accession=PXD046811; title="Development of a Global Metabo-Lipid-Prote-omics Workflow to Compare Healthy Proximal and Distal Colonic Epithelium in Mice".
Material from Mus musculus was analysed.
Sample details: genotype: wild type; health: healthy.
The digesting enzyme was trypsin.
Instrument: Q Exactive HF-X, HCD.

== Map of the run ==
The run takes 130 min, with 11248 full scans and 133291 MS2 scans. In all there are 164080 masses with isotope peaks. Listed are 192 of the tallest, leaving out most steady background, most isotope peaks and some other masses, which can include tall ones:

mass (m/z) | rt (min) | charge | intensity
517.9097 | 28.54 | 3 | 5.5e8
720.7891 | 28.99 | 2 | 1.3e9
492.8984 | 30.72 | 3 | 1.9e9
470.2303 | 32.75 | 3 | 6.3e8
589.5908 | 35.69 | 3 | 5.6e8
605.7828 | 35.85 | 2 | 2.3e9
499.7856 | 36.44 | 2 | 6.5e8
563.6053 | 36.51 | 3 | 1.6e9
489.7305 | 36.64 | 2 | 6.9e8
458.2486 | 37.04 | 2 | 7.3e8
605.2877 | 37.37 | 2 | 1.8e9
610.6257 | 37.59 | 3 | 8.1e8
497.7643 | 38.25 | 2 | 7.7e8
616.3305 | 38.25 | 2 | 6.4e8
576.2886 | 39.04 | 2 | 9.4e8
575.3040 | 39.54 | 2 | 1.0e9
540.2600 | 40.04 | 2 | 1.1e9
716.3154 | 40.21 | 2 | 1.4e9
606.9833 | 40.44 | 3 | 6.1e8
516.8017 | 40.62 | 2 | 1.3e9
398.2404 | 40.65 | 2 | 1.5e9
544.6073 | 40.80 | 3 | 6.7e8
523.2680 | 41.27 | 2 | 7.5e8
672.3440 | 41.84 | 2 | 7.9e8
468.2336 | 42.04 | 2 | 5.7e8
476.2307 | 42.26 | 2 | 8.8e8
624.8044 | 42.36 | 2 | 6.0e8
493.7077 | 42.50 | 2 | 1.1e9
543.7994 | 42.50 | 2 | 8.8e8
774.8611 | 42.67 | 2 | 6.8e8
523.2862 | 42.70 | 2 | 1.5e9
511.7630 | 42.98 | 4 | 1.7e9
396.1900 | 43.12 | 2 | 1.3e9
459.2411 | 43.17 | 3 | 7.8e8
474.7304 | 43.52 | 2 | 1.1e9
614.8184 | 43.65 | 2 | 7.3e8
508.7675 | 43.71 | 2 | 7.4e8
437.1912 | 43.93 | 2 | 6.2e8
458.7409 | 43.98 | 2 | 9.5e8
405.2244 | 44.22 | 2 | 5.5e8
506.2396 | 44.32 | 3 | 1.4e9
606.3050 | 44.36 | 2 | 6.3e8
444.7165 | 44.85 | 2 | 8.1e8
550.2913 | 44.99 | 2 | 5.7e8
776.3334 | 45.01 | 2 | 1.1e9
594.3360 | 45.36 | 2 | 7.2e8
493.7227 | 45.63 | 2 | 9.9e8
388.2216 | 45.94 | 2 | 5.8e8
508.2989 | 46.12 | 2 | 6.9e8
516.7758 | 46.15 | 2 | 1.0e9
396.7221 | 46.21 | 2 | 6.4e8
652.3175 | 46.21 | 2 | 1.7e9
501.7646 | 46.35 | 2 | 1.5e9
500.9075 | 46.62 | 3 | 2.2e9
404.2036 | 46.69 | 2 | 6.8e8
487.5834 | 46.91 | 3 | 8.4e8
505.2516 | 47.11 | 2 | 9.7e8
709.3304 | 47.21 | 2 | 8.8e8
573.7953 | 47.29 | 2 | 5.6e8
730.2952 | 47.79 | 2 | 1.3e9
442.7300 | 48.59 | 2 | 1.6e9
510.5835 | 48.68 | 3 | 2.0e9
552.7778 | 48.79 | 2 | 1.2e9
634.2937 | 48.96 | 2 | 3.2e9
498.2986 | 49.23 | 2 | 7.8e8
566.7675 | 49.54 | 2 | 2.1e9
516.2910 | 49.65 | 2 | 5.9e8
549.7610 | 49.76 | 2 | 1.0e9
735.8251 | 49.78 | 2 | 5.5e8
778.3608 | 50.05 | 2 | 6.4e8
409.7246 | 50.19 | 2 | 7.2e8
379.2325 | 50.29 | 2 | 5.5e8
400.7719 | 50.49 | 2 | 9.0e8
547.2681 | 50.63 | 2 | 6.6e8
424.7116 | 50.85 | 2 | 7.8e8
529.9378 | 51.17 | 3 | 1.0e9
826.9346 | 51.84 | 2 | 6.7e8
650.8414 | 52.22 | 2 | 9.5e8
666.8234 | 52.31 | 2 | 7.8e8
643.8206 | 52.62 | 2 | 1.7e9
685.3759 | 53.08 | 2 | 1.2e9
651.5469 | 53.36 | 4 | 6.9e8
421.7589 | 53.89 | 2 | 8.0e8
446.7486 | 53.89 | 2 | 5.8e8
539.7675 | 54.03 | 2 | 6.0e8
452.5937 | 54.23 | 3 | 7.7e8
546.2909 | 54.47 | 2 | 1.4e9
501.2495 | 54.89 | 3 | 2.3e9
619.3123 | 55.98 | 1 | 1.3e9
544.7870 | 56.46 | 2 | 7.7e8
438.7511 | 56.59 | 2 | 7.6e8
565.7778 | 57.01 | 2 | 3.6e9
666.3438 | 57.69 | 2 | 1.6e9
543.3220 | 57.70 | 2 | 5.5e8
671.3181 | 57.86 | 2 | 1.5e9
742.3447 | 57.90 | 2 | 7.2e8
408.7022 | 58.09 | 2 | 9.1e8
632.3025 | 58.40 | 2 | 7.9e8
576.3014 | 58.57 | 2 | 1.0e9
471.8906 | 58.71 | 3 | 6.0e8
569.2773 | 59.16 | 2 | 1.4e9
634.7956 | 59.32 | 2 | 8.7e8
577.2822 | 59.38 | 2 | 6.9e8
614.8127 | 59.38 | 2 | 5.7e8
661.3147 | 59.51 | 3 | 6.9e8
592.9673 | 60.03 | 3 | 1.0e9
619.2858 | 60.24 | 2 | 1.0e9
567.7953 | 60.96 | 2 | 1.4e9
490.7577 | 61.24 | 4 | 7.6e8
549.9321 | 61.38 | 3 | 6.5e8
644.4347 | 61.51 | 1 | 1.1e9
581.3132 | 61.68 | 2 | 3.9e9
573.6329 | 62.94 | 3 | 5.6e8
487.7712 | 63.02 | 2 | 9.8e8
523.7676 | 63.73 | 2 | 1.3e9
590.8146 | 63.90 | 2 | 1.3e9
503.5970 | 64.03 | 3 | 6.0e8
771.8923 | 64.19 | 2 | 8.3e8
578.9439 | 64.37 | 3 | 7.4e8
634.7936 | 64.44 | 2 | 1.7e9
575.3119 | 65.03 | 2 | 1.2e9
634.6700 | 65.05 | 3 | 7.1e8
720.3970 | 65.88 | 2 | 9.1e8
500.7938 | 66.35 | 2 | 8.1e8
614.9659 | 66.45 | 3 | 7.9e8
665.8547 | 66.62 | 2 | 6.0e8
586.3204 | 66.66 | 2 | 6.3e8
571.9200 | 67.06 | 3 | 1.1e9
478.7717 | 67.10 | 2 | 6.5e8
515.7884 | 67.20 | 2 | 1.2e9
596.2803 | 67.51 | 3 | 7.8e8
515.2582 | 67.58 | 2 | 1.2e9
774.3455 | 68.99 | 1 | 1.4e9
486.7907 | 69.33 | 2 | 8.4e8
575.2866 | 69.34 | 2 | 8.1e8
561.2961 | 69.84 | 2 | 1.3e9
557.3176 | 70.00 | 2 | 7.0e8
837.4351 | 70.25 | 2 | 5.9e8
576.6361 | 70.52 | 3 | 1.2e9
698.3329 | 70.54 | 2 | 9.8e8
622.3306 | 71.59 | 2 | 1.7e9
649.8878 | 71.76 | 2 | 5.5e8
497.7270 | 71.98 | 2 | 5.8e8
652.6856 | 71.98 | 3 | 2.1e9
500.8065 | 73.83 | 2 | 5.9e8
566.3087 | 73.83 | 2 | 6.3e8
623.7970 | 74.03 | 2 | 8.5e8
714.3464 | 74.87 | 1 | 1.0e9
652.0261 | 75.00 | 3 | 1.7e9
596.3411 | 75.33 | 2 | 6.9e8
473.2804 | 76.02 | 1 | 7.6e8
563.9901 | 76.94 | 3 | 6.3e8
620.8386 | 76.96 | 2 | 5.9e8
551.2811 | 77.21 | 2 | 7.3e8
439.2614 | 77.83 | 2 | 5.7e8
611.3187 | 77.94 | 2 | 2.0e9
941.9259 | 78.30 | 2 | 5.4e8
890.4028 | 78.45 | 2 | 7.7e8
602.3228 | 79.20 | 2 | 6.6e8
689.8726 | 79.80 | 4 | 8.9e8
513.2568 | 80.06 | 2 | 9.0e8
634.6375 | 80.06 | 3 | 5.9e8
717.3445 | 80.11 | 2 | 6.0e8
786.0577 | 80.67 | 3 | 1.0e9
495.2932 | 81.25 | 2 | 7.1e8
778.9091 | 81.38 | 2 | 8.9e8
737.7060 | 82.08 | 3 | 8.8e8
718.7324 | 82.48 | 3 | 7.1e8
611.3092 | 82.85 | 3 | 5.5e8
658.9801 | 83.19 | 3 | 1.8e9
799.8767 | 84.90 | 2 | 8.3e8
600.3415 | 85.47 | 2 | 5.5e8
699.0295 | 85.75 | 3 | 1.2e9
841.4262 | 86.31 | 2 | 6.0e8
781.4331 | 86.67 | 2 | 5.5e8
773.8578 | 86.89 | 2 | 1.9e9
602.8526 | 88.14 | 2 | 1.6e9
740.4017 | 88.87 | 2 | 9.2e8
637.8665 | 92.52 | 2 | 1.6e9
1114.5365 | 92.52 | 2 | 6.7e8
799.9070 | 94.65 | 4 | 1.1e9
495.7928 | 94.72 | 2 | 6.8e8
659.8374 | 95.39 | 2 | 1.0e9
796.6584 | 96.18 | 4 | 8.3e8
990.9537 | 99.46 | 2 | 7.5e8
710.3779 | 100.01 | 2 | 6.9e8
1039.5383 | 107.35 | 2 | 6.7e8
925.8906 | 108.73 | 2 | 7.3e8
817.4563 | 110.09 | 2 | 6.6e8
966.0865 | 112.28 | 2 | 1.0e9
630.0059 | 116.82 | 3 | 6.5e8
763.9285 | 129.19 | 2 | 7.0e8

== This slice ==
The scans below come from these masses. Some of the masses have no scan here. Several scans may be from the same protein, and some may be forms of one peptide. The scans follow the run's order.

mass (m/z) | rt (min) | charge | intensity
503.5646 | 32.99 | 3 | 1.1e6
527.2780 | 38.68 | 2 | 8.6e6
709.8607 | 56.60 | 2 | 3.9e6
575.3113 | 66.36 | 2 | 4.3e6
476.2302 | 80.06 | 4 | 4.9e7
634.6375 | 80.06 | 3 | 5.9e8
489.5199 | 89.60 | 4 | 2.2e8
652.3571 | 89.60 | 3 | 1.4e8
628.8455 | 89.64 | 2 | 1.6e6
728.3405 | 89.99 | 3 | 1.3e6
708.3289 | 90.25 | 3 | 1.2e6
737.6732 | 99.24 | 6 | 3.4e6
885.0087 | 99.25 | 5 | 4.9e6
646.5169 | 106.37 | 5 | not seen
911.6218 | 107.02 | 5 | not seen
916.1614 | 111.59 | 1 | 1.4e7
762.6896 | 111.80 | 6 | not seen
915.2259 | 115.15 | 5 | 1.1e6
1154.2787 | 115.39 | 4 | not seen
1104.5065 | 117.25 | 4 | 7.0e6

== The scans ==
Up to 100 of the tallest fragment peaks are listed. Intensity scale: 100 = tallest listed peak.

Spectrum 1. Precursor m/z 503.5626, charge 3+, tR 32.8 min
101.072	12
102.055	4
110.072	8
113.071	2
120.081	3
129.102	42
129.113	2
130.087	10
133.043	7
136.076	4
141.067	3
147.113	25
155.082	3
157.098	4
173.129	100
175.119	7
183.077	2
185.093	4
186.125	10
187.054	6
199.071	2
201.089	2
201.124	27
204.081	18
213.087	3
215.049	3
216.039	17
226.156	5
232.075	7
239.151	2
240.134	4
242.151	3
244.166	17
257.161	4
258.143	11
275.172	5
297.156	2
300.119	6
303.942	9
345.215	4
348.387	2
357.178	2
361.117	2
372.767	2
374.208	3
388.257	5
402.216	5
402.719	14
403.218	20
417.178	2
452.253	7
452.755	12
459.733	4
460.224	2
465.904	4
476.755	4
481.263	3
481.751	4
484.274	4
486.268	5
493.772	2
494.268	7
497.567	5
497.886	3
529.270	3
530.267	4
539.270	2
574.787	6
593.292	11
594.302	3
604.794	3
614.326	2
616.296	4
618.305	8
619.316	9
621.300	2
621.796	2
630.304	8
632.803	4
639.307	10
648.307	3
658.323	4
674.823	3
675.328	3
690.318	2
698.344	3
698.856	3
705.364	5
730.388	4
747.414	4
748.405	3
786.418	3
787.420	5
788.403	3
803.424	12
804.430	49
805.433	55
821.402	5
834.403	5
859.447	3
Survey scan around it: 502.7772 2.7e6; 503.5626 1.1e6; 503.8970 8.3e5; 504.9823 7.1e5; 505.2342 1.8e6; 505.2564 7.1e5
ID: C(+57.02)AEADKESC(+57.02)LTPK - very strong
Matched peaks: 102.06 is immonium E, 129.10 is y1-H2O, 130.09 is y1-NH3, 133.04 is a1, 147.11 is y1, 204.08 is a2, 226.16 is y2-H2O, 232.08 is b2, 244.17 is y2, 345.22 is y3, 361.12 is b3, 481.75 is y8 2+, 497.57 is parent-H2O 3+, 497.89 is parent-NH3 3+, 530.27 is y9-H2O 2+, 539.27 is y9 2+, 574.79 is y10 2+, 630.30 is y11-H2O 2+, 639.31 is y11 2+, 674.82 is y12 2+, 675.33 is y12 2+ isotope, 705.36 is y6, 834.40 is y7

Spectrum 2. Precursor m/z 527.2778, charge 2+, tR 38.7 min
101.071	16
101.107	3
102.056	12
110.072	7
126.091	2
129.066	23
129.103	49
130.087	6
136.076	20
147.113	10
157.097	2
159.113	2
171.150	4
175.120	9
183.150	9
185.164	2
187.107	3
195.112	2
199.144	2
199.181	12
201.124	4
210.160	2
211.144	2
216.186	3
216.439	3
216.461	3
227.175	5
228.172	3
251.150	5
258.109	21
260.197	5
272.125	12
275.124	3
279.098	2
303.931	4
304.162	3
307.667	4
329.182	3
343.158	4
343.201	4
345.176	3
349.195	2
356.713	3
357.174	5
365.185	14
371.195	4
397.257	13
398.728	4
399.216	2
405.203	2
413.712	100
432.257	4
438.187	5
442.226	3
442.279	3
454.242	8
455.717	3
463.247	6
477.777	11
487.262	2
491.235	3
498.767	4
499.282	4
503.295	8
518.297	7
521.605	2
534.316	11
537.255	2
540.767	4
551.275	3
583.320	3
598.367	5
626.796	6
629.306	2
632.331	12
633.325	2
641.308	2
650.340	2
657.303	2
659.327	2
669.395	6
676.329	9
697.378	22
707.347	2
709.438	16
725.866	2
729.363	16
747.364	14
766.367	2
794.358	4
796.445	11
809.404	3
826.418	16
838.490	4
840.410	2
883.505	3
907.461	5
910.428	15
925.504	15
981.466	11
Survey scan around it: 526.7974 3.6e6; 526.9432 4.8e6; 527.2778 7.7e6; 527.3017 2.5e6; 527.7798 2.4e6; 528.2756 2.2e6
ID: GAEVYHHLK - very strong
Matched peaks: 101.07 is a2, 101.11 is immonium K, 102.06 is immonium E, 110.07 is immonium H, 129.07 is b2, 129.10 is y1-H2O, 130.09 is y1-NH3, 136.08 is immonium Y, 147.11 is y1, 258.11 is b3, 260.20 is y2, 329.18 is a4, 349.20 is y5 2+, 357.17 is b4, 397.26 is y3, 398.73 is y6 2+, 438.19 is int(YHH), 454.24 is y7-H2O 2+, 463.25 is y7 2+, 498.77 is y8 2+, 534.32 is y4, 537.26 is int(VYHH), 551.28 is int(YHHL), 629.31 is a6, 657.30 is b6, 697.38 is y5, 766.37 is a7, 794.36 is b7, 796.45 is y6

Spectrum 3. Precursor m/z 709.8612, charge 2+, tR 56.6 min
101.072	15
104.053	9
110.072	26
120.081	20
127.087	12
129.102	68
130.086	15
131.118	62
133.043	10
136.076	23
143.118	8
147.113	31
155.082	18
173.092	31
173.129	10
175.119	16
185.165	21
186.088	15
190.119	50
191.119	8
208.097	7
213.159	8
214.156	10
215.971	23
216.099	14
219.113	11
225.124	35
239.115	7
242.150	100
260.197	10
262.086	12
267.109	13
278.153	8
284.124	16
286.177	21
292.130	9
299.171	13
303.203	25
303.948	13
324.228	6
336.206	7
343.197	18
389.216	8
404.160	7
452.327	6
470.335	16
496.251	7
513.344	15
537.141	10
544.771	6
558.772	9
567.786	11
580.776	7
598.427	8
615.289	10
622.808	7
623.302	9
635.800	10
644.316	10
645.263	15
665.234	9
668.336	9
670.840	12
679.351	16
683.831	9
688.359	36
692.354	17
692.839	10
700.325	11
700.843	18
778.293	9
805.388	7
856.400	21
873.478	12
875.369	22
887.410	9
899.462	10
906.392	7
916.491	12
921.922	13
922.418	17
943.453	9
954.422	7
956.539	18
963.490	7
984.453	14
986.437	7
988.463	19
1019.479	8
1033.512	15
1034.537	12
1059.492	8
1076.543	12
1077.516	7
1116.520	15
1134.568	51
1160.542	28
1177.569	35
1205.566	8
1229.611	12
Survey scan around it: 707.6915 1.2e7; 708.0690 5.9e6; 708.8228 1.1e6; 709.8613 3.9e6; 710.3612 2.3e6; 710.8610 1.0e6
ID: unassigned

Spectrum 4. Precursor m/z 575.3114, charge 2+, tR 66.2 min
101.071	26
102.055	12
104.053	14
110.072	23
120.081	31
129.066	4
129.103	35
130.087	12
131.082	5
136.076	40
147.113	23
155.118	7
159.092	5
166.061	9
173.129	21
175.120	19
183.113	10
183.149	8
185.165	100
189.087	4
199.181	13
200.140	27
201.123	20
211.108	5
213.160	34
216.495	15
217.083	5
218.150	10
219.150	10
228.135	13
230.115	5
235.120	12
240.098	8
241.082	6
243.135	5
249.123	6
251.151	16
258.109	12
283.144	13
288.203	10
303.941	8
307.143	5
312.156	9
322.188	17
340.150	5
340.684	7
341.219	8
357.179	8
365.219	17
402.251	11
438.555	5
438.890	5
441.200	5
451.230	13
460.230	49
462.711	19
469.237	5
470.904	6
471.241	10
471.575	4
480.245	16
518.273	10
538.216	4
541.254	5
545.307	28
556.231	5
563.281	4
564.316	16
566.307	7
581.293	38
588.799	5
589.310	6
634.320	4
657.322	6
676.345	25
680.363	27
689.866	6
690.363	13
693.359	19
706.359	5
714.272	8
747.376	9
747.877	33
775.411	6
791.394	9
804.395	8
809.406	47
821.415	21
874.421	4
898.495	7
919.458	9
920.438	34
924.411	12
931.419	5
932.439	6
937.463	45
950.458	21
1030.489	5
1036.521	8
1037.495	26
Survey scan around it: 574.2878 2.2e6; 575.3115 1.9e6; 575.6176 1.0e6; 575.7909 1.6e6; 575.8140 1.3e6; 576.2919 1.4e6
ID: LVQEVTDFAK - very strong
Matched peaks: 101.07 is immonium Q, 102.06 is immonium E, 120.08 is immonium F, 129.10 is y1-H2O, 130.09 is y1-NH3, 147.11 is y1, 185.17 is a2, 200.14 is y2-H2O, 201.12 is y2-NH3, 213.16 is b2, 218.15 is y2, 340.68 is y6 2+, 341.22 is b3, 357.18 is int(VQE), 365.22 is y3, 460.23 is y8-H2O 2+, 469.24 is y8 2+, 480.25 is y4, 563.28 is y5-H2O, 566.31 is parent-H2O 2+, 581.29 is y5, 680.36 is y6, 791.39 is y7-H2O, 809.41 is y7, 919.46 is y8-H2O, 920.44 is y8-NH3, 937.46 is y8
Another precursor seems to contribute: LSEQELEFR, 2+, precursor 575.79. Ions: 175.12 is y1, 322.19 is y2, 451.23 is y3, 564.32 is y4, 693.36 is y5, 821.42 is y6, 950.46 is y7, 1037.50 is y8

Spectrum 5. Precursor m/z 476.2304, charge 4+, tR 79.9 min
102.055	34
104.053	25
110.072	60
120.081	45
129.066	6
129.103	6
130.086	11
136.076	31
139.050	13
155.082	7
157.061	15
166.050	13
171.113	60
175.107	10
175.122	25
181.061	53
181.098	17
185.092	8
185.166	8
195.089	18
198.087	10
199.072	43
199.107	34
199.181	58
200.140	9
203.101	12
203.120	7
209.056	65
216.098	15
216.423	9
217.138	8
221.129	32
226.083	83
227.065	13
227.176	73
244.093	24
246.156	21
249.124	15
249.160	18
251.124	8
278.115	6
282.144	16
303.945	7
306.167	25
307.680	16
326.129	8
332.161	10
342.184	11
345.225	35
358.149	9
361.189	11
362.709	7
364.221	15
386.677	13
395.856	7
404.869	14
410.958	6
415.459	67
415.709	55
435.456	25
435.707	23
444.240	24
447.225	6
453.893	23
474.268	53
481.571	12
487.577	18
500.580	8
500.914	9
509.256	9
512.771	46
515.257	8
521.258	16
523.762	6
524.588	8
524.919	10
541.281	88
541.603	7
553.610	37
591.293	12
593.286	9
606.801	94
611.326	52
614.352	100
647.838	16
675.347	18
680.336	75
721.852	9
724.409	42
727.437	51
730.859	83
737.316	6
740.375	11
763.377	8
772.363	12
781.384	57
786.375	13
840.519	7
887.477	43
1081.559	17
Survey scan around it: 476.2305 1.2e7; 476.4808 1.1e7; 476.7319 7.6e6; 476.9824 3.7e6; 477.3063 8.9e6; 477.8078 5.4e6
ID: ENPTTFMGHYLHEVAR - very strong
Matched peaks: 102.06 is a1, 104.05 is immonium M, 110.07 is immonium H, 120.08 is immonium F, 136.08 is immonium Y, 171.11 is int(VA), 175.11 is int(TT-CO), 175.12 is y1, 181.10 is int(PT-H2O), 185.09 is int(TT-H2O), 195.09 is int(GH), 199.11 is int(PT), 203.10 is int(TT), 216.10 is a2, 221.13 is int(TF-CO), 226.08 is b2-H2O, 227.07 is b2-NH3, 244.09 is b2, 246.16 is y2, 249.12 is int(TF), 306.17 is y5 2+, 326.13 is int(MGH), 342.18 is y8 3+, 345.23 is y3, 358.15 is int(GHY), 361.19 is y9 3+, 362.71 is y6 2+, 404.87 is y10 3+, 415.46 is y14 4+, 415.71 is y14 4+ isotope, 444.24 is y7 2+, 447.23 is int(PTTF), 453.89 is y11 3+, 474.27 is y4, 487.58 is y12 3+, 512.77 is y8 2+, 521.26 is y13 3+, 541.28 is y9 2+, 553.61 is y14 3+, 606.80 is y10 2+, 611.33 is y5, 680.34 is y11 2+, 721.85 is y12-H2O 2+, 724.41 is y6, 730.86 is y12 2+, 781.38 is y13 2+, 887.48 is y7, 1081.56 is y9

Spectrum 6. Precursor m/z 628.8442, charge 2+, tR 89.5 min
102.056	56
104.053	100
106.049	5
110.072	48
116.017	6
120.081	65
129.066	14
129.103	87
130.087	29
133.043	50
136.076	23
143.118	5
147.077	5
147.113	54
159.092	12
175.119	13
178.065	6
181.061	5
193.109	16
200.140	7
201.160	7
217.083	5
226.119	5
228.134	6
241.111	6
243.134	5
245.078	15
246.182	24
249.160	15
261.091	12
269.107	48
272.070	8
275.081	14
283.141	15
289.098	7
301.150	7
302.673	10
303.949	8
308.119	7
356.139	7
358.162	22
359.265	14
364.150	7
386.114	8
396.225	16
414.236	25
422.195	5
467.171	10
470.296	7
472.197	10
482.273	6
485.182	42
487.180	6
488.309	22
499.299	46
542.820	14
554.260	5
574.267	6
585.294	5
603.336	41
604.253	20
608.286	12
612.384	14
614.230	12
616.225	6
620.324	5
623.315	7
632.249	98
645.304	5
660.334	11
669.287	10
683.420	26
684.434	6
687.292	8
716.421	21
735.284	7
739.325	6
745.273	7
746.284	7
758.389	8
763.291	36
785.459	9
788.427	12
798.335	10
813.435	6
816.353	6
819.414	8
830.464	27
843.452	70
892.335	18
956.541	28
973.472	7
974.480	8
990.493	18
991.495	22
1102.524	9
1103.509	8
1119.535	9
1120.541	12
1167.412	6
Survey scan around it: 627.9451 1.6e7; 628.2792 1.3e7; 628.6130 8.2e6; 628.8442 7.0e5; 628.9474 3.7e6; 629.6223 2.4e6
ID: GDKLC(+57.02)AIPNLR - very strong
Matched peaks: 133.04 is immonium C(cam), 175.12 is y1, 283.14 is b3-H2O, 301.15 is b3, 396.23 is b4-H2O, 414.24 is b4, 482.27 is y4-NH3, 499.30 is y4, 542.82 is y9 2+, 574.27 is b5, 612.38 is y5, 645.30 is b6, 683.42 is y6, 758.39 is b7, 843.45 is y7, 956.54 is y8

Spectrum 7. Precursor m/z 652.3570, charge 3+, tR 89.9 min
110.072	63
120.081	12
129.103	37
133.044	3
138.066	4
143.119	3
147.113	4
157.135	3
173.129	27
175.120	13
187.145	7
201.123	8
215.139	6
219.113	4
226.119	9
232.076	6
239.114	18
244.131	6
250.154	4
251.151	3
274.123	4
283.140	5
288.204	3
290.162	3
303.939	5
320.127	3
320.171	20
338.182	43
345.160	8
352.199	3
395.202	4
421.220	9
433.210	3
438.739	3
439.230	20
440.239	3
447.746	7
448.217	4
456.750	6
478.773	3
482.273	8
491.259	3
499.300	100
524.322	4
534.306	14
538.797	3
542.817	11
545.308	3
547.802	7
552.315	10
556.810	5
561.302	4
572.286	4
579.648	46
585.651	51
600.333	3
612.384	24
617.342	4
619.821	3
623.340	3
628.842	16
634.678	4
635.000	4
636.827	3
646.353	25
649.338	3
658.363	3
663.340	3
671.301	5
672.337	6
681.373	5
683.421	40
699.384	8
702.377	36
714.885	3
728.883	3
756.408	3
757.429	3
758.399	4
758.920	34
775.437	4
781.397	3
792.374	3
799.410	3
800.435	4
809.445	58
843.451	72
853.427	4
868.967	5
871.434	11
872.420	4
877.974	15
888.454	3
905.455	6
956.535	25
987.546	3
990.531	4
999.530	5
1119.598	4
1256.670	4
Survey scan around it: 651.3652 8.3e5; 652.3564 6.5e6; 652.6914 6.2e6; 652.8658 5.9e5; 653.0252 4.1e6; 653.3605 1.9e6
Relative to scan 6, the neutral mass is about 698.38 Da heavier. Recurring here: that scan's y1, y4, y5, y6, y7, y8 and y9 2+. Moved by the same mass: that scan's b3 to 999.53 (b9 here).
ID: SLHTLFGDKLC(+57.02)AIPNLR - very strong
Matched peaks: 110.07 is immonium H, 120.08 is immonium F, 133.04 is immonium C(cam), 173.13 is a2, 175.12 is y1, 187.15 is int(TL-CO), 201.12 is b2, 215.14 is int(TL), 232.08 is int(C(+57.02)A), 239.11 is int(HT), 244.13 is int(DK), 250.15 is y4 2+, 251.15 is int(LH), 274.12 is int(LC(+57.02)), 288.20 is y2, 320.13 is int(FGD), 320.17 is b3-H2O, 338.18 is b3, 345.16 is int(LC(+57.02)A), 352.20 is int(LHT), 421.22 is b4-H2O, 433.21 is int(LFGD), 439.23 is b4, 448.22 is int(FGDK), 478.77 is y8 2+, 482.27 is y4-NH3, 491.26 is b9-H2O 2+, 499.30 is y4, 524.32 is a5, 534.31 is b5-H2O, 542.82 is y9 2+, 547.80 is b10-H2O 2+, 552.32 is b5, 556.81 is b10 2+, 585.65 is y15 3+, 600.33 is y10 2+, 612.38 is y5, 628.84 is y11 2+, 636.83 is b11 2+, 646.35 is parent-H2O 3+, 663.34 is b12-H2O 2+, 672.34 is b12 2+, 681.37 is b6-H2O, 683.42 is y6, 699.38 is b6, 702.38 is y12 2+, 728.88 is b13 2+, 756.41 is b7, 758.92 is y13 2+, 800.44 is y14-H2O 2+, 809.45 is y14 2+, 843.45 is y7, 853.43 is b8-H2O, 868.97 is y15-H2O 2+, 871.43 is b8, 877.97 is y15 2+, 956.54 is y8, 999.53 is b9, 1256.67 is y11

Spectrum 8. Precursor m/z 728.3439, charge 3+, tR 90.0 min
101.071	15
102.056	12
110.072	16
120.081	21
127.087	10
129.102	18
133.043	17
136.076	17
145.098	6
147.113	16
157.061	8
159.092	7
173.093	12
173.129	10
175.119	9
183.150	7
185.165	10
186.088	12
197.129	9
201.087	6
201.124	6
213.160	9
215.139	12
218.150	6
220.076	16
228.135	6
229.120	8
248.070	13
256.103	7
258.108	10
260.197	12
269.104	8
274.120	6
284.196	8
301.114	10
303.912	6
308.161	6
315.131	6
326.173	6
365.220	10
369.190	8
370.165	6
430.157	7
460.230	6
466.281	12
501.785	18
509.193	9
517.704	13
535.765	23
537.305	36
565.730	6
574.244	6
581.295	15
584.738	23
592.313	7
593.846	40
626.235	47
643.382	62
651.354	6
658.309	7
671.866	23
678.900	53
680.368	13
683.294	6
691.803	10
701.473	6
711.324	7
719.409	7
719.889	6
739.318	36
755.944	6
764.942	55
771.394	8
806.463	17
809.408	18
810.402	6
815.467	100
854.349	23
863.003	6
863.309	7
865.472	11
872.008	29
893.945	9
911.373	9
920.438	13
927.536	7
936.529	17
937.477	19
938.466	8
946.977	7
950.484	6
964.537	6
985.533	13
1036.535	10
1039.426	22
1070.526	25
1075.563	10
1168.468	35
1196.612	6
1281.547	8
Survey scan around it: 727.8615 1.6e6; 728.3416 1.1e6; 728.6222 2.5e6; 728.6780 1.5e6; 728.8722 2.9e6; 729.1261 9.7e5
Compared with scan 4, this peptide measures about 1033.40 Da heavier. Shared peaks include scan 4's y1, y2, y3, y5, y6, y7 and y8.
ID: C(+57.02)SYDEHAK(+43.01)LVQEVTDFAK - strong
Matched peaks: 101.07 is immonium Q, 102.06 is immonium E, 110.07 is immonium H, 120.08 is immonium F, 129.10 is y1-H2O, 133.04 is a1, 136.08 is immonium Y, 147.11 is y1, 201.12 is y2-NH3, 218.15 is y2, 220.08 is a2, 248.07 is b2, 365.22 is y3, 460.23 is y8-H2O 2+, 509.19 is b8-NH3 2+, 517.70 is b8 2+, 565.73 is b9-NH3 2+, 574.24 is b9 2+, 581.30 is y5, 680.37 is y6, 809.41 is y7, 863.31 is b7, 920.44 is y8-NH3, 937.48 is y8, 1036.54 is y9

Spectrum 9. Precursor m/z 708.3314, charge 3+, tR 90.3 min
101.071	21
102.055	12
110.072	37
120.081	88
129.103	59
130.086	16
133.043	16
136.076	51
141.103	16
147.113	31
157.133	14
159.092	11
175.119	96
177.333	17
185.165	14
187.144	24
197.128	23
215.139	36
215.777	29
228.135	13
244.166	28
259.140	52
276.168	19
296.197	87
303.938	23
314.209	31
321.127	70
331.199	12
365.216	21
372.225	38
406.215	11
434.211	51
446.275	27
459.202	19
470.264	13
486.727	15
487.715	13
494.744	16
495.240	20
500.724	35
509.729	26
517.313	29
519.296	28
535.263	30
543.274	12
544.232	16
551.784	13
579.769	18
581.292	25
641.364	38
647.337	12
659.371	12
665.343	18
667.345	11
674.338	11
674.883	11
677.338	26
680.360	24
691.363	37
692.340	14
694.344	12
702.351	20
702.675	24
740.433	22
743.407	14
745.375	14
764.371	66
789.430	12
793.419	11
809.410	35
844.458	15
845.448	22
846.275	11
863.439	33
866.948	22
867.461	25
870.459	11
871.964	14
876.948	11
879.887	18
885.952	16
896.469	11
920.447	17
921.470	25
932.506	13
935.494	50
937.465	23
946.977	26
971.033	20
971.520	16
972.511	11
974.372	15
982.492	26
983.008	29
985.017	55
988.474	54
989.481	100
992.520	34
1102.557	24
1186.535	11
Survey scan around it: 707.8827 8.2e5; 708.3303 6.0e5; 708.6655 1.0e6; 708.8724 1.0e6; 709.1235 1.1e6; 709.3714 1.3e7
Compared with scan 8, the neutral mass is about 60.04 Da lighter. Shared peaks include that scan's y1, y3, y5, y6, y7 and y8. Moved by the same mass, divided by the ion's charge: that scan's b9 2+ to 544.23.
ID: C(+39.99)SYDEHAKLVQEVTDFAK - moderate
Matched peaks: 101.07 is immonium Q, 102.06 is immonium E, 110.07 is immonium H, 120.08 is immonium F, 129.10 is y1-H2O, 130.09 is y1-NH3, 136.08 is immonium Y, 147.11 is y1, 365.22 is y3, 544.23 is b9 2+, 581.29 is y5, 674.88 is y12 2+, 680.36 is y6, 743.41 is y13 2+, 809.41 is y7, 846.28 is b7, 879.89 is b15 2+, 920.45 is y8-NH3, 937.47 is y8, 946.98 is y16 2+, 974.37 is b8, 1186.54 is b10

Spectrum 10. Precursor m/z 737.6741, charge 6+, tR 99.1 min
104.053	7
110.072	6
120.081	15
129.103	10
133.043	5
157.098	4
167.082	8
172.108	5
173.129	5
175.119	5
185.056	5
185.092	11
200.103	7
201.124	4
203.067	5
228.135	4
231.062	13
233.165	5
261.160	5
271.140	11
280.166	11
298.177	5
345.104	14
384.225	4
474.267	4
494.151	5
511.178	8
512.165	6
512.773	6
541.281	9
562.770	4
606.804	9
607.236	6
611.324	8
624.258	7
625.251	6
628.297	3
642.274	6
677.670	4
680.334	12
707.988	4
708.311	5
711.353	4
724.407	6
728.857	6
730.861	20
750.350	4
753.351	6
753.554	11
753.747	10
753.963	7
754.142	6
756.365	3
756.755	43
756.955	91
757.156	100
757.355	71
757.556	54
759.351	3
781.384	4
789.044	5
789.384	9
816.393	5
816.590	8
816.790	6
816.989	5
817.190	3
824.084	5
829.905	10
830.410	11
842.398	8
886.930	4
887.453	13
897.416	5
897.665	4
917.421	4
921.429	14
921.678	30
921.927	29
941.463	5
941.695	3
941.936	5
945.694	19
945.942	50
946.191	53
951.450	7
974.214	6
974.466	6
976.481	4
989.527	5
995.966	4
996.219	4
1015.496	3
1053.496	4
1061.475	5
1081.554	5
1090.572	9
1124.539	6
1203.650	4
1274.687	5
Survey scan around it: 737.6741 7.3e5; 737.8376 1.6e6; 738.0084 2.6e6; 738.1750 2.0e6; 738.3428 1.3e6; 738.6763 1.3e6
Against scan 5, this peptide measures about 2519.11 Da heavier. Shared peaks include that scan's y6, y8 2+, y9, y9 2+, y10 2+, y11 2+, y12 2+ and y13 2+.
ID: DDNPSLPPFERPEAEAMC(+57.02)TSFKENPTTFMGHYLHEVAR - very strong
Matched peaks: 104.05 is immonium M, 110.07 is immonium H, 120.08 is immonium F, 133.04 is immonium C(cam), 175.12 is y1, 203.07 is a2, 231.06 is b2, 345.10 is b3, 474.27 is y4, 511.18 is b5-H2O, 512.17 is b5-NH3, 512.77 is y8 2+, 541.28 is y9 2+, 606.80 is y10 2+, 611.32 is y5, 624.26 is b6-H2O, 625.25 is b6-NH3, 642.27 is b6, 680.33 is y11 2+, 724.41 is y6, 730.86 is y12 2+, 781.38 is y13 2+, 789.04 is y20 3+, 789.38 is y20 3+ isotope, 829.91 is y14 2+, 830.41 is y14 2+ isotope, 842.40 is y21 3+, 886.93 is y15 2+, 951.45 is y16 2+, 1015.50 is y17 2+, 1081.55 is y9

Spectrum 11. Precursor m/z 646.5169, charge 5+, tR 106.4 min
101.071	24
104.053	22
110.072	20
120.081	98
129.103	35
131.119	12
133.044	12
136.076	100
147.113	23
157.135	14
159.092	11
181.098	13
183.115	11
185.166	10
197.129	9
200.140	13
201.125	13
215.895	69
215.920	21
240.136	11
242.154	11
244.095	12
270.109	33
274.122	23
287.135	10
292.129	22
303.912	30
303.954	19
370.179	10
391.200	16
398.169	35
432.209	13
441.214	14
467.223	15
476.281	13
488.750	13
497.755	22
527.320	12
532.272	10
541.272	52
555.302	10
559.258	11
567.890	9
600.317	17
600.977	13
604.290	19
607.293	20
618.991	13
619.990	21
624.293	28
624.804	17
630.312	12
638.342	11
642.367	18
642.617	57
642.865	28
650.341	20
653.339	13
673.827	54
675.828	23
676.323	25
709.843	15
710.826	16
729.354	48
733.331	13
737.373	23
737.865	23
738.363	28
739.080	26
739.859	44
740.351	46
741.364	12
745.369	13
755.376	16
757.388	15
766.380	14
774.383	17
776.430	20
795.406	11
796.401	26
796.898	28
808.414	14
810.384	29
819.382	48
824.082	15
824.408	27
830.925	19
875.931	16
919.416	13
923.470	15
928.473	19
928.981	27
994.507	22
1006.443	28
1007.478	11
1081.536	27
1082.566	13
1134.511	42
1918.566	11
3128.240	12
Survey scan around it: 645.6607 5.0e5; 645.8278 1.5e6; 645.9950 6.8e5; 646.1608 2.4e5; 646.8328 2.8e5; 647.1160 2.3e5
ID: GHRDVQSTLSPGDQLYQVIQSWEHYRE - very strong
Matched peaks: 101.07 is immonium Q, 110.07 is immonium H, 136.08 is immonium Y, 159.09 is immonium W, 270.11 is int(PGD), 287.14 is y2-NH3, 391.20 is int(YQV), 398.17 is int(PGDQ), 432.21 is b8-H2O 2+, 441.21 is b8 2+, 467.22 is y3, 488.75 is b9-H2O 2+, 497.76 is b9 2+, 532.27 is b10-H2O 2+, 541.27 is b10 2+, 604.29 is y4, 624.29 is y9 2+, 673.83 is y10 2+, 675.83 is b13 2+, 676.32 is b6-NH3, 729.35 is y11-NH3 2+, 733.33 is y5, 737.87 is y11 2+, 738.36 is y11 2+ isotope, 739.86 is b14 2+, 796.40 is b15 2+, 796.90 is b15 2+ isotope, 810.38 is y12-H2O 2+, 819.38 is y12 2+, 875.93 is y13 2+, 919.42 is y6, 994.51 is b9, 1006.44 is y7, 1081.54 is b10, 1134.51 is y8

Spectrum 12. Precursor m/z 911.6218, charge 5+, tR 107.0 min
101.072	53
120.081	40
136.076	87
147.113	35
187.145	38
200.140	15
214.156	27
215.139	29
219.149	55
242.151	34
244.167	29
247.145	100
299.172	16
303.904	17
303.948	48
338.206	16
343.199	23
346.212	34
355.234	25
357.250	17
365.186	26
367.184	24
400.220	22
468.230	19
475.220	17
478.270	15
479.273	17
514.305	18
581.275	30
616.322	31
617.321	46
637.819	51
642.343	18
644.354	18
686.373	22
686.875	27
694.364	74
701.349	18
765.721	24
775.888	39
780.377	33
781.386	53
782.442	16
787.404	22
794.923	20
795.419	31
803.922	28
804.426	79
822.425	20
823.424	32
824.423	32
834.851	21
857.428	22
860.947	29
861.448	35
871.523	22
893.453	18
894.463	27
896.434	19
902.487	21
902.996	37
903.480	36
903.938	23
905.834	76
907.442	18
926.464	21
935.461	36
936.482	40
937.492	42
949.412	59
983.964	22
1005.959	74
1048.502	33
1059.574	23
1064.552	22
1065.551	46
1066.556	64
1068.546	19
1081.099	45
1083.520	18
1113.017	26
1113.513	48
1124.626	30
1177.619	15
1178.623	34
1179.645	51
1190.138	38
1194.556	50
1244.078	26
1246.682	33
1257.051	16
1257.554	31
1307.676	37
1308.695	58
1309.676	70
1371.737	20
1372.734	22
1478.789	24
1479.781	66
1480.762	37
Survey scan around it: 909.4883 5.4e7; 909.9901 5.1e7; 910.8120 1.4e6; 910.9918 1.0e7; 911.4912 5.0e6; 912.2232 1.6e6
ID: RHPYFYAPELLYYAEQYN(-17.03)EILTQC(+57.02)C(+57.02)AEADKESC(+57.02)LTPK - very weak; alternatively RHPYFYAPELLYYAEQ(-17.03)YNEILTQC(+57.02)C(+57.02)AEADKESC(+57.02)LTPK - very weak
Localization is not certain.
Matched peaks (first sequence): 101.07 is immonium Q, 120.08 is immonium F, 136.08 is immonium Y, 147.11 is y1, 244.17 is y2, 468.23 is b7 2+, 581.28 is b9 2+, 637.82 is b10 2+, 694.36 is b11 2+, 701.35 is b5, 775.89 is b12 2+, 834.85 is y14 2+, 857.43 is b13 2+, 935.46 is b7, 949.41 is y16 2+, 1005.96 is y17 2+, 1257.05 is y21 2+, 1257.55 is y21 2+ isotope

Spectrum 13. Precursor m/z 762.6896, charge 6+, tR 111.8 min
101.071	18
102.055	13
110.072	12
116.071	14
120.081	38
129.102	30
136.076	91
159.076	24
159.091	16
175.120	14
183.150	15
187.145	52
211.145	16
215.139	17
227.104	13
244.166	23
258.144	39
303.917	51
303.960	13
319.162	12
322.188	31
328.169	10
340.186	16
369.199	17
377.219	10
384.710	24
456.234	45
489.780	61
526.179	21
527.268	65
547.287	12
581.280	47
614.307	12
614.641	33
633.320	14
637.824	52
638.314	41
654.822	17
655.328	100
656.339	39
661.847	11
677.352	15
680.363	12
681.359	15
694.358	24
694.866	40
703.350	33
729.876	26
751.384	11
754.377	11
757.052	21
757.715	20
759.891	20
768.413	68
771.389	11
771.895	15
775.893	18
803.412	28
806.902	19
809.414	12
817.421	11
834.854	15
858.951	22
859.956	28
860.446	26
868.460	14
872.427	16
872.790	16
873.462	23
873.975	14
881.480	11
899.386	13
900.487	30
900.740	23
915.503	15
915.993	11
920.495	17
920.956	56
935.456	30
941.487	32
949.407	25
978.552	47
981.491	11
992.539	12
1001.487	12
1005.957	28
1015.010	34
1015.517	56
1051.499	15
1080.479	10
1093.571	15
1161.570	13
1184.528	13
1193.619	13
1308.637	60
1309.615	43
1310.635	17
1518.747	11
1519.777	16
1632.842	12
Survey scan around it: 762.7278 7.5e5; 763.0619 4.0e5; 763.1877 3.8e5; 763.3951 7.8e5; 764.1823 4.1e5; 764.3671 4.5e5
ID: RHPYFYAPELLYYAEQYNEILTQC(+57.02)C(+57.02)AEADKESC(+57.02)LTPK - strong
Matched peaks: 101.07 is immonium Q, 102.06 is immonium E, 110.07 is immonium H, 120.08 is immonium F, 129.10 is y1-H2O, 136.08 is immonium Y, 244.17 is y2, 581.28 is b9 2+, 637.82 is b10 2+, 694.36 is b11 2+, 694.87 is b11 2+ isotope, 775.89 is b12 2+, 834.85 is y14 2+, 935.46 is b7, 949.41 is y16 2+, 1005.96 is y17 2+, 1161.57 is b9

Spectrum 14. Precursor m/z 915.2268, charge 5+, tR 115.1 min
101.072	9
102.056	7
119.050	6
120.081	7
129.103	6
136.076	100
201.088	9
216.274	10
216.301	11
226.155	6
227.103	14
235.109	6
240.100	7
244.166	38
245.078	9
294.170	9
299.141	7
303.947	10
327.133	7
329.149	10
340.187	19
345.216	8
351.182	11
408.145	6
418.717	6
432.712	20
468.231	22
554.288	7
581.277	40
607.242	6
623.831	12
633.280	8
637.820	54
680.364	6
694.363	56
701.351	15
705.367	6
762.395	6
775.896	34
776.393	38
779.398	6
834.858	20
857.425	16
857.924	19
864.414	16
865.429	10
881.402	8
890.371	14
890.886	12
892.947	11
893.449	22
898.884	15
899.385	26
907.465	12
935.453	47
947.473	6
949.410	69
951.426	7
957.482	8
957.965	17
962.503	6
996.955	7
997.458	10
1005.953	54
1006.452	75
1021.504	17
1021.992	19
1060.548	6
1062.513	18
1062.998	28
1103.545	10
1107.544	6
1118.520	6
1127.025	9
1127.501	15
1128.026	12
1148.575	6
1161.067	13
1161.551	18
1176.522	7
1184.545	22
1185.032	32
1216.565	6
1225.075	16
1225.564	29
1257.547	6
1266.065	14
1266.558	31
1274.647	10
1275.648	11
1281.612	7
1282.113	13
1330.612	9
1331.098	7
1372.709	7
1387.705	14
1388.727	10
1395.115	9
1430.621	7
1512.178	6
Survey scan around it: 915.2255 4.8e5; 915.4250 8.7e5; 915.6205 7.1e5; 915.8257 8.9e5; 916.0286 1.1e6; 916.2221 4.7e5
Relative to scan 13, the neutral mass is about 1.00 Da heavier. Recurring here: that scan's b9 2+, b10 2+, b11 2+, b12 2+, y2, y14 2+, y16 2+ and y17 2+.
ID: RHPYFYAPELLYYAEQYN(+0.98)EILTQC(+57.02)C(+57.02)AEADKESC(+57.02)LTPK - strong
Matched peaks: 101.07 is immonium Q, 102.06 is immonium E, 120.08 is immonium F, 129.10 is y1-H2O, 136.08 is immonium Y, 201.09 is int(AE), 226.16 is y2-H2O, 227.10 is int(PE), 235.11 is int(YA), 244.17 is y2, 245.08 is int(N(+0.98)E), 294.17 is b2, 299.14 is int(YY-CO), 327.13 is int(YY), 329.15 is int(AEQ), 340.19 is int(PEL), 345.22 is y3, 351.18 is b5 2+, 408.15 is int(YN(+0.98)E), 432.71 is b6 2+, 468.23 is b7 2+, 554.29 is b4, 581.28 is b9 2+, 633.28 is y16 3+, 637.82 is b10 2+, 694.36 is b11 2+, 701.35 is b5, 705.37 is y6, 775.90 is b12 2+, 776.39 is b12 2+ isotope, 779.40 is int(PELLYY), 834.86 is y14 2+, 857.43 is b13 2+, 857.92 is b13 2+ isotope, 864.41 is b6, 890.37 is y15-NH3 2+, 892.95 is b14 2+, 893.45 is b14 2+ isotope, 898.88 is y15 2+, 899.39 is y15 2+ isotope, 907.47 is a7, 935.45 is b7, 949.41 is y16 2+, 957.48 is b15 2+, 962.50 is y8, 996.96 is y17-H2O 2+, 997.46 is y17-H2O 2+ isotope, 1005.95 is y17 2+, 1006.45 is y17 2+ isotope, 1021.50 is b16 2+, 1062.51 is y18 2+, 1118.52 is y19-NH3 2+, 1127.03 is y19 2+, 1148.58 is y10, 1161.55 is b9, 1184.55 is y20 2+, 1216.57 is b19-NH3 2+, 1225.08 is b19 2+, 1257.55 is y21-NH3 2+, 1266.07 is y21 2+, 1266.56 is y21 2+ isotope, 1274.65 is b10, 1275.65 is b10 isotope, 1281.61 is b20 2+, 1282.11 is b20 2+ isotope, 1330.61 is y12-H2O, 1387.71 is b11

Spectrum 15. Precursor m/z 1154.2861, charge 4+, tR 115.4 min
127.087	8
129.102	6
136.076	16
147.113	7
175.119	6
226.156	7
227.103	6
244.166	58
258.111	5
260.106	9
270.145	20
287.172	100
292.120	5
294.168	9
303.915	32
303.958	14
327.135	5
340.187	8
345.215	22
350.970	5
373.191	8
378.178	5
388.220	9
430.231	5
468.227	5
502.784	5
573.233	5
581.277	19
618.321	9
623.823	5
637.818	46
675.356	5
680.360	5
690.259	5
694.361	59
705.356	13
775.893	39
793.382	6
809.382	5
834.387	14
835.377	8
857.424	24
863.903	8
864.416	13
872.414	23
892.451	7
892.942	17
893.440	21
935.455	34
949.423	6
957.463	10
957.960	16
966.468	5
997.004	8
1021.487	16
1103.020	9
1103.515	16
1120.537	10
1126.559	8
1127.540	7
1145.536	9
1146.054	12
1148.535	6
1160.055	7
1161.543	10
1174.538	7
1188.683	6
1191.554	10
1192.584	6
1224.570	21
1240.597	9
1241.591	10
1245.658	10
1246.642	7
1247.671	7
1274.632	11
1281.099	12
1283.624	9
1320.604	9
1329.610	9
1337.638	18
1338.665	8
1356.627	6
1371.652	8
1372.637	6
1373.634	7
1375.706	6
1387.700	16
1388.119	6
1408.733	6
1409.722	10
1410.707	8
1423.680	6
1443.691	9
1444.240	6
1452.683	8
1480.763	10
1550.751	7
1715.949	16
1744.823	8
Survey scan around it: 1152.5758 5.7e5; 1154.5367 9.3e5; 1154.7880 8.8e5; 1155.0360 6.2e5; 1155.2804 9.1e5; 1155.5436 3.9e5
Against scan 13, this peptide measures about 43.02 Da heavier. Recurring here: that scan's b7, b9 2+, b10 2+, b11 2+, b12 2+ and y2.
ID: RHPYFYAPELLYYAEQYNEILTQC(+57.02)C(+57.02)AEADK(+43.01)ESC(+57.02)LTPK - strong
Matched peaks: 129.10 is y1-H2O, 136.08 is immonium Y, 147.11 is y1, 226.16 is y2-H2O, 227.10 is int(PE), 244.17 is y2, 294.17 is b2, 327.14 is int(YY), 340.19 is int(PEL), 345.22 is y3, 468.23 is b7 2+, 581.28 is b9 2+, 618.32 is y5, 637.82 is b10 2+, 694.36 is b11 2+, 705.36 is y6, 775.89 is b12 2+, 834.39 is y7, 857.42 is b13 2+, 864.42 is b6, 892.94 is b14 2+, 893.44 is b14 2+ isotope, 935.46 is b7, 957.46 is b15 2+, 957.96 is b15 2+ isotope, 1021.49 is b16 2+, 1103.02 is b17 2+, 1103.52 is y9-NH3, 1120.54 is y9, 1148.54 is y19 2+, 1160.06 is b18 2+, 1161.54 is b9, 1174.54 is y10-NH3, 1191.55 is y10, 1224.57 is b19 2+, 1246.64 is a10, 1274.63 is b10, 1281.10 is b20 2+, 1320.60 is y11, 1337.64 is b21 2+, 1373.63 is y12-H2O, 1387.70 is b11, 1443.69 is b23-NH3 2+, 1550.75 is b12

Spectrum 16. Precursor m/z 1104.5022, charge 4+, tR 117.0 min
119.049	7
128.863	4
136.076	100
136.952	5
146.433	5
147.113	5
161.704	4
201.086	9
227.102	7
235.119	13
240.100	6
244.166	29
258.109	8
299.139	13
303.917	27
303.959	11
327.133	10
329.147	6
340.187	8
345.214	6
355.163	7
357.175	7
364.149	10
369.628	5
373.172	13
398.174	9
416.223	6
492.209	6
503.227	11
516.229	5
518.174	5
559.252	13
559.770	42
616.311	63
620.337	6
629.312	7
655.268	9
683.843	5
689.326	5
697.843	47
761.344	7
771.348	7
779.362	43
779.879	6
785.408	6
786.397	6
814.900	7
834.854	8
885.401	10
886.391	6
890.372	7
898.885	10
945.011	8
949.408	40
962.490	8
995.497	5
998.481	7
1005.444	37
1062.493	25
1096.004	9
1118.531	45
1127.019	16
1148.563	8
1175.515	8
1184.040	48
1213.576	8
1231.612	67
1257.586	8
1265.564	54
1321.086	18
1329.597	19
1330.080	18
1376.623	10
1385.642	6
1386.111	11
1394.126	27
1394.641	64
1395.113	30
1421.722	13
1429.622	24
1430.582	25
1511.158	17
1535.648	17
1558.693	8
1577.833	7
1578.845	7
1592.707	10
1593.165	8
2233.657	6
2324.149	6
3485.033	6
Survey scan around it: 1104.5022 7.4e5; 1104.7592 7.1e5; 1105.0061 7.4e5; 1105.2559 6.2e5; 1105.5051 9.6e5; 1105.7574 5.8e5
Compared with scan 13, this peptide measures about 156.11 Da lighter. The peaks in common include that scan's y2, y14 2+ and y16 2+. Shifted by that mass, divided by the ion's charge: scan 13's b9 to 1005.44 (b8 here), b9 2+ to 503.23 (b8 2+ here), b10 2+ to 559.77 (b9 2+ here), b11 2+ to 616.31 (b10 2+ here), b12 2+ to 697.84 (b11 2+ here).
ID: HPYFYAPELLYYAEQYNEILTQC(+57.02)C(+57.02)AEADKESC(+57.02)LTPK - very strong
Matched peaks: 136.08 is immonium Y, 147.11 is y1, 201.09 is int(AE), 227.10 is int(PE), 235.12 is b2, 240.10 is int(EQ-H2O), 244.17 is y2, 258.11 is int(EQ), 299.14 is int(YY-CO), 327.13 is int(YY), 329.15 is int(AEQ), 340.19 is int(PEL), 345.21 is y3, 355.16 is int(DKE-H2O), 357.18 is int(NEI), 364.15 is int(YAE), 373.17 is int(DKE), 398.17 is int(YYA), 492.21 is int(YAEQ), 503.23 is b8 2+, 559.77 is b9 2+, 616.31 is b10 2+, 697.84 is b11 2+, 761.34 is b6-H2O, 814.90 is b13 2+, 834.85 is y14 2+, 890.37 is y15-NH3 2+, 898.89 is y15 2+, 949.41 is y16 2+, 962.49 is y8, 1005.44 is b8, 1062.49 is y18 2+, 1118.53 is b9, 1127.02 is y19 2+, 1148.56 is y10, 1175.52 is y20-NH3 2+, 1184.04 is y20 2+, 1231.61 is b10, 1265.56 is y21 2+, 1321.09 is y22-NH3 2+, 1329.60 is y22 2+, 1394.13 is y23 2+, 1429.62 is y24 2+, 1511.16 is y25 2+, 1592.71 is y26 2+

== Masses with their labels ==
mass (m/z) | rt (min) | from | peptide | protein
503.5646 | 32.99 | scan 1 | C(+57.02)AEADKESC(+57.02)LTPK | Alb
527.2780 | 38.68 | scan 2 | GAEVYHHLK | Eno3
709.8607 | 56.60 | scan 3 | not assigned | -
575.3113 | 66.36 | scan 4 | LVQEVTDFAK | Alb
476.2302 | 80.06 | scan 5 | ENPTTFMGHYLHEVAR | Alb
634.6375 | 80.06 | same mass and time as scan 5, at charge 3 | ENPTTFMGHYLHEVAR | Alb
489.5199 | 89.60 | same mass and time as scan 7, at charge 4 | SLHTLFGDKLC(+57.02)AIPNLR | Alb
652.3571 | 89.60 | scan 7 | SLHTLFGDKLC(+57.02)AIPNLR | Alb
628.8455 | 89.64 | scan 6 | GDKLC(+57.02)AIPNLR | Alb
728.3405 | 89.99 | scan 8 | C(+57.02)SYDEHAK(+43.01)LVQEVTDFAK | Alb
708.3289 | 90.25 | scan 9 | C(+39.99)SYDEHAKLVQEVTDFAK (uncertain) | Alb, if the peptide is right
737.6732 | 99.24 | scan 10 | DDNPSLPPFERPEAEAMC(+57.02)TSFKENPTTFMGHYLHEVAR | Alb
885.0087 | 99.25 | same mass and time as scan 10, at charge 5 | DDNPSLPPFERPEAEAMC(+57.02)TSFKENPTTFMGHYLHEVAR | Alb
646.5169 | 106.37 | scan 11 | GHRDVQSTLSPGDQLYQVIQSWEHYRE | Pglyrp1
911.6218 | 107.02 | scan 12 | RHPYFYAPELLYYAEQYN(-17.03)EILTQC(+57.02)C(+57.02)AEADKESC(+57.02)LTPK (only a guess) | Alb, if the peptide is right
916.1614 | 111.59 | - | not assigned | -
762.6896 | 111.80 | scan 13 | RHPYFYAPELLYYAEQYNEILTQC(+57.02)C(+57.02)AEADKESC(+57.02)LTPK | Alb
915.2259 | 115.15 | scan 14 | RHPYFYAPELLYYAEQYN(+0.98)EILTQC(+57.02)C(+57.02)AEADKESC(+57.02)LTPK | Alb
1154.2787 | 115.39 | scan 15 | RHPYFYAPELLYYAEQYNEILTQC(+57.02)C(+57.02)AEADK(+43.01)ESC(+57.02)LTPK | Alb
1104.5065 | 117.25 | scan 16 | HPYFYAPELLYYAEQYNEILTQC(+57.02)C(+57.02)AEADKESC(+57.02)LTPK | Alb

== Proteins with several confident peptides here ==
- Scans 1, 4, 5, 6, 7, 8, 10, 13, 14, 15 and 16: 9 peptides of Albumin (Alb, P07724). These scans cover residues 58-75, 89-105 and 131-205 of its 608 residues. Scans 9 and 12 may belong here too.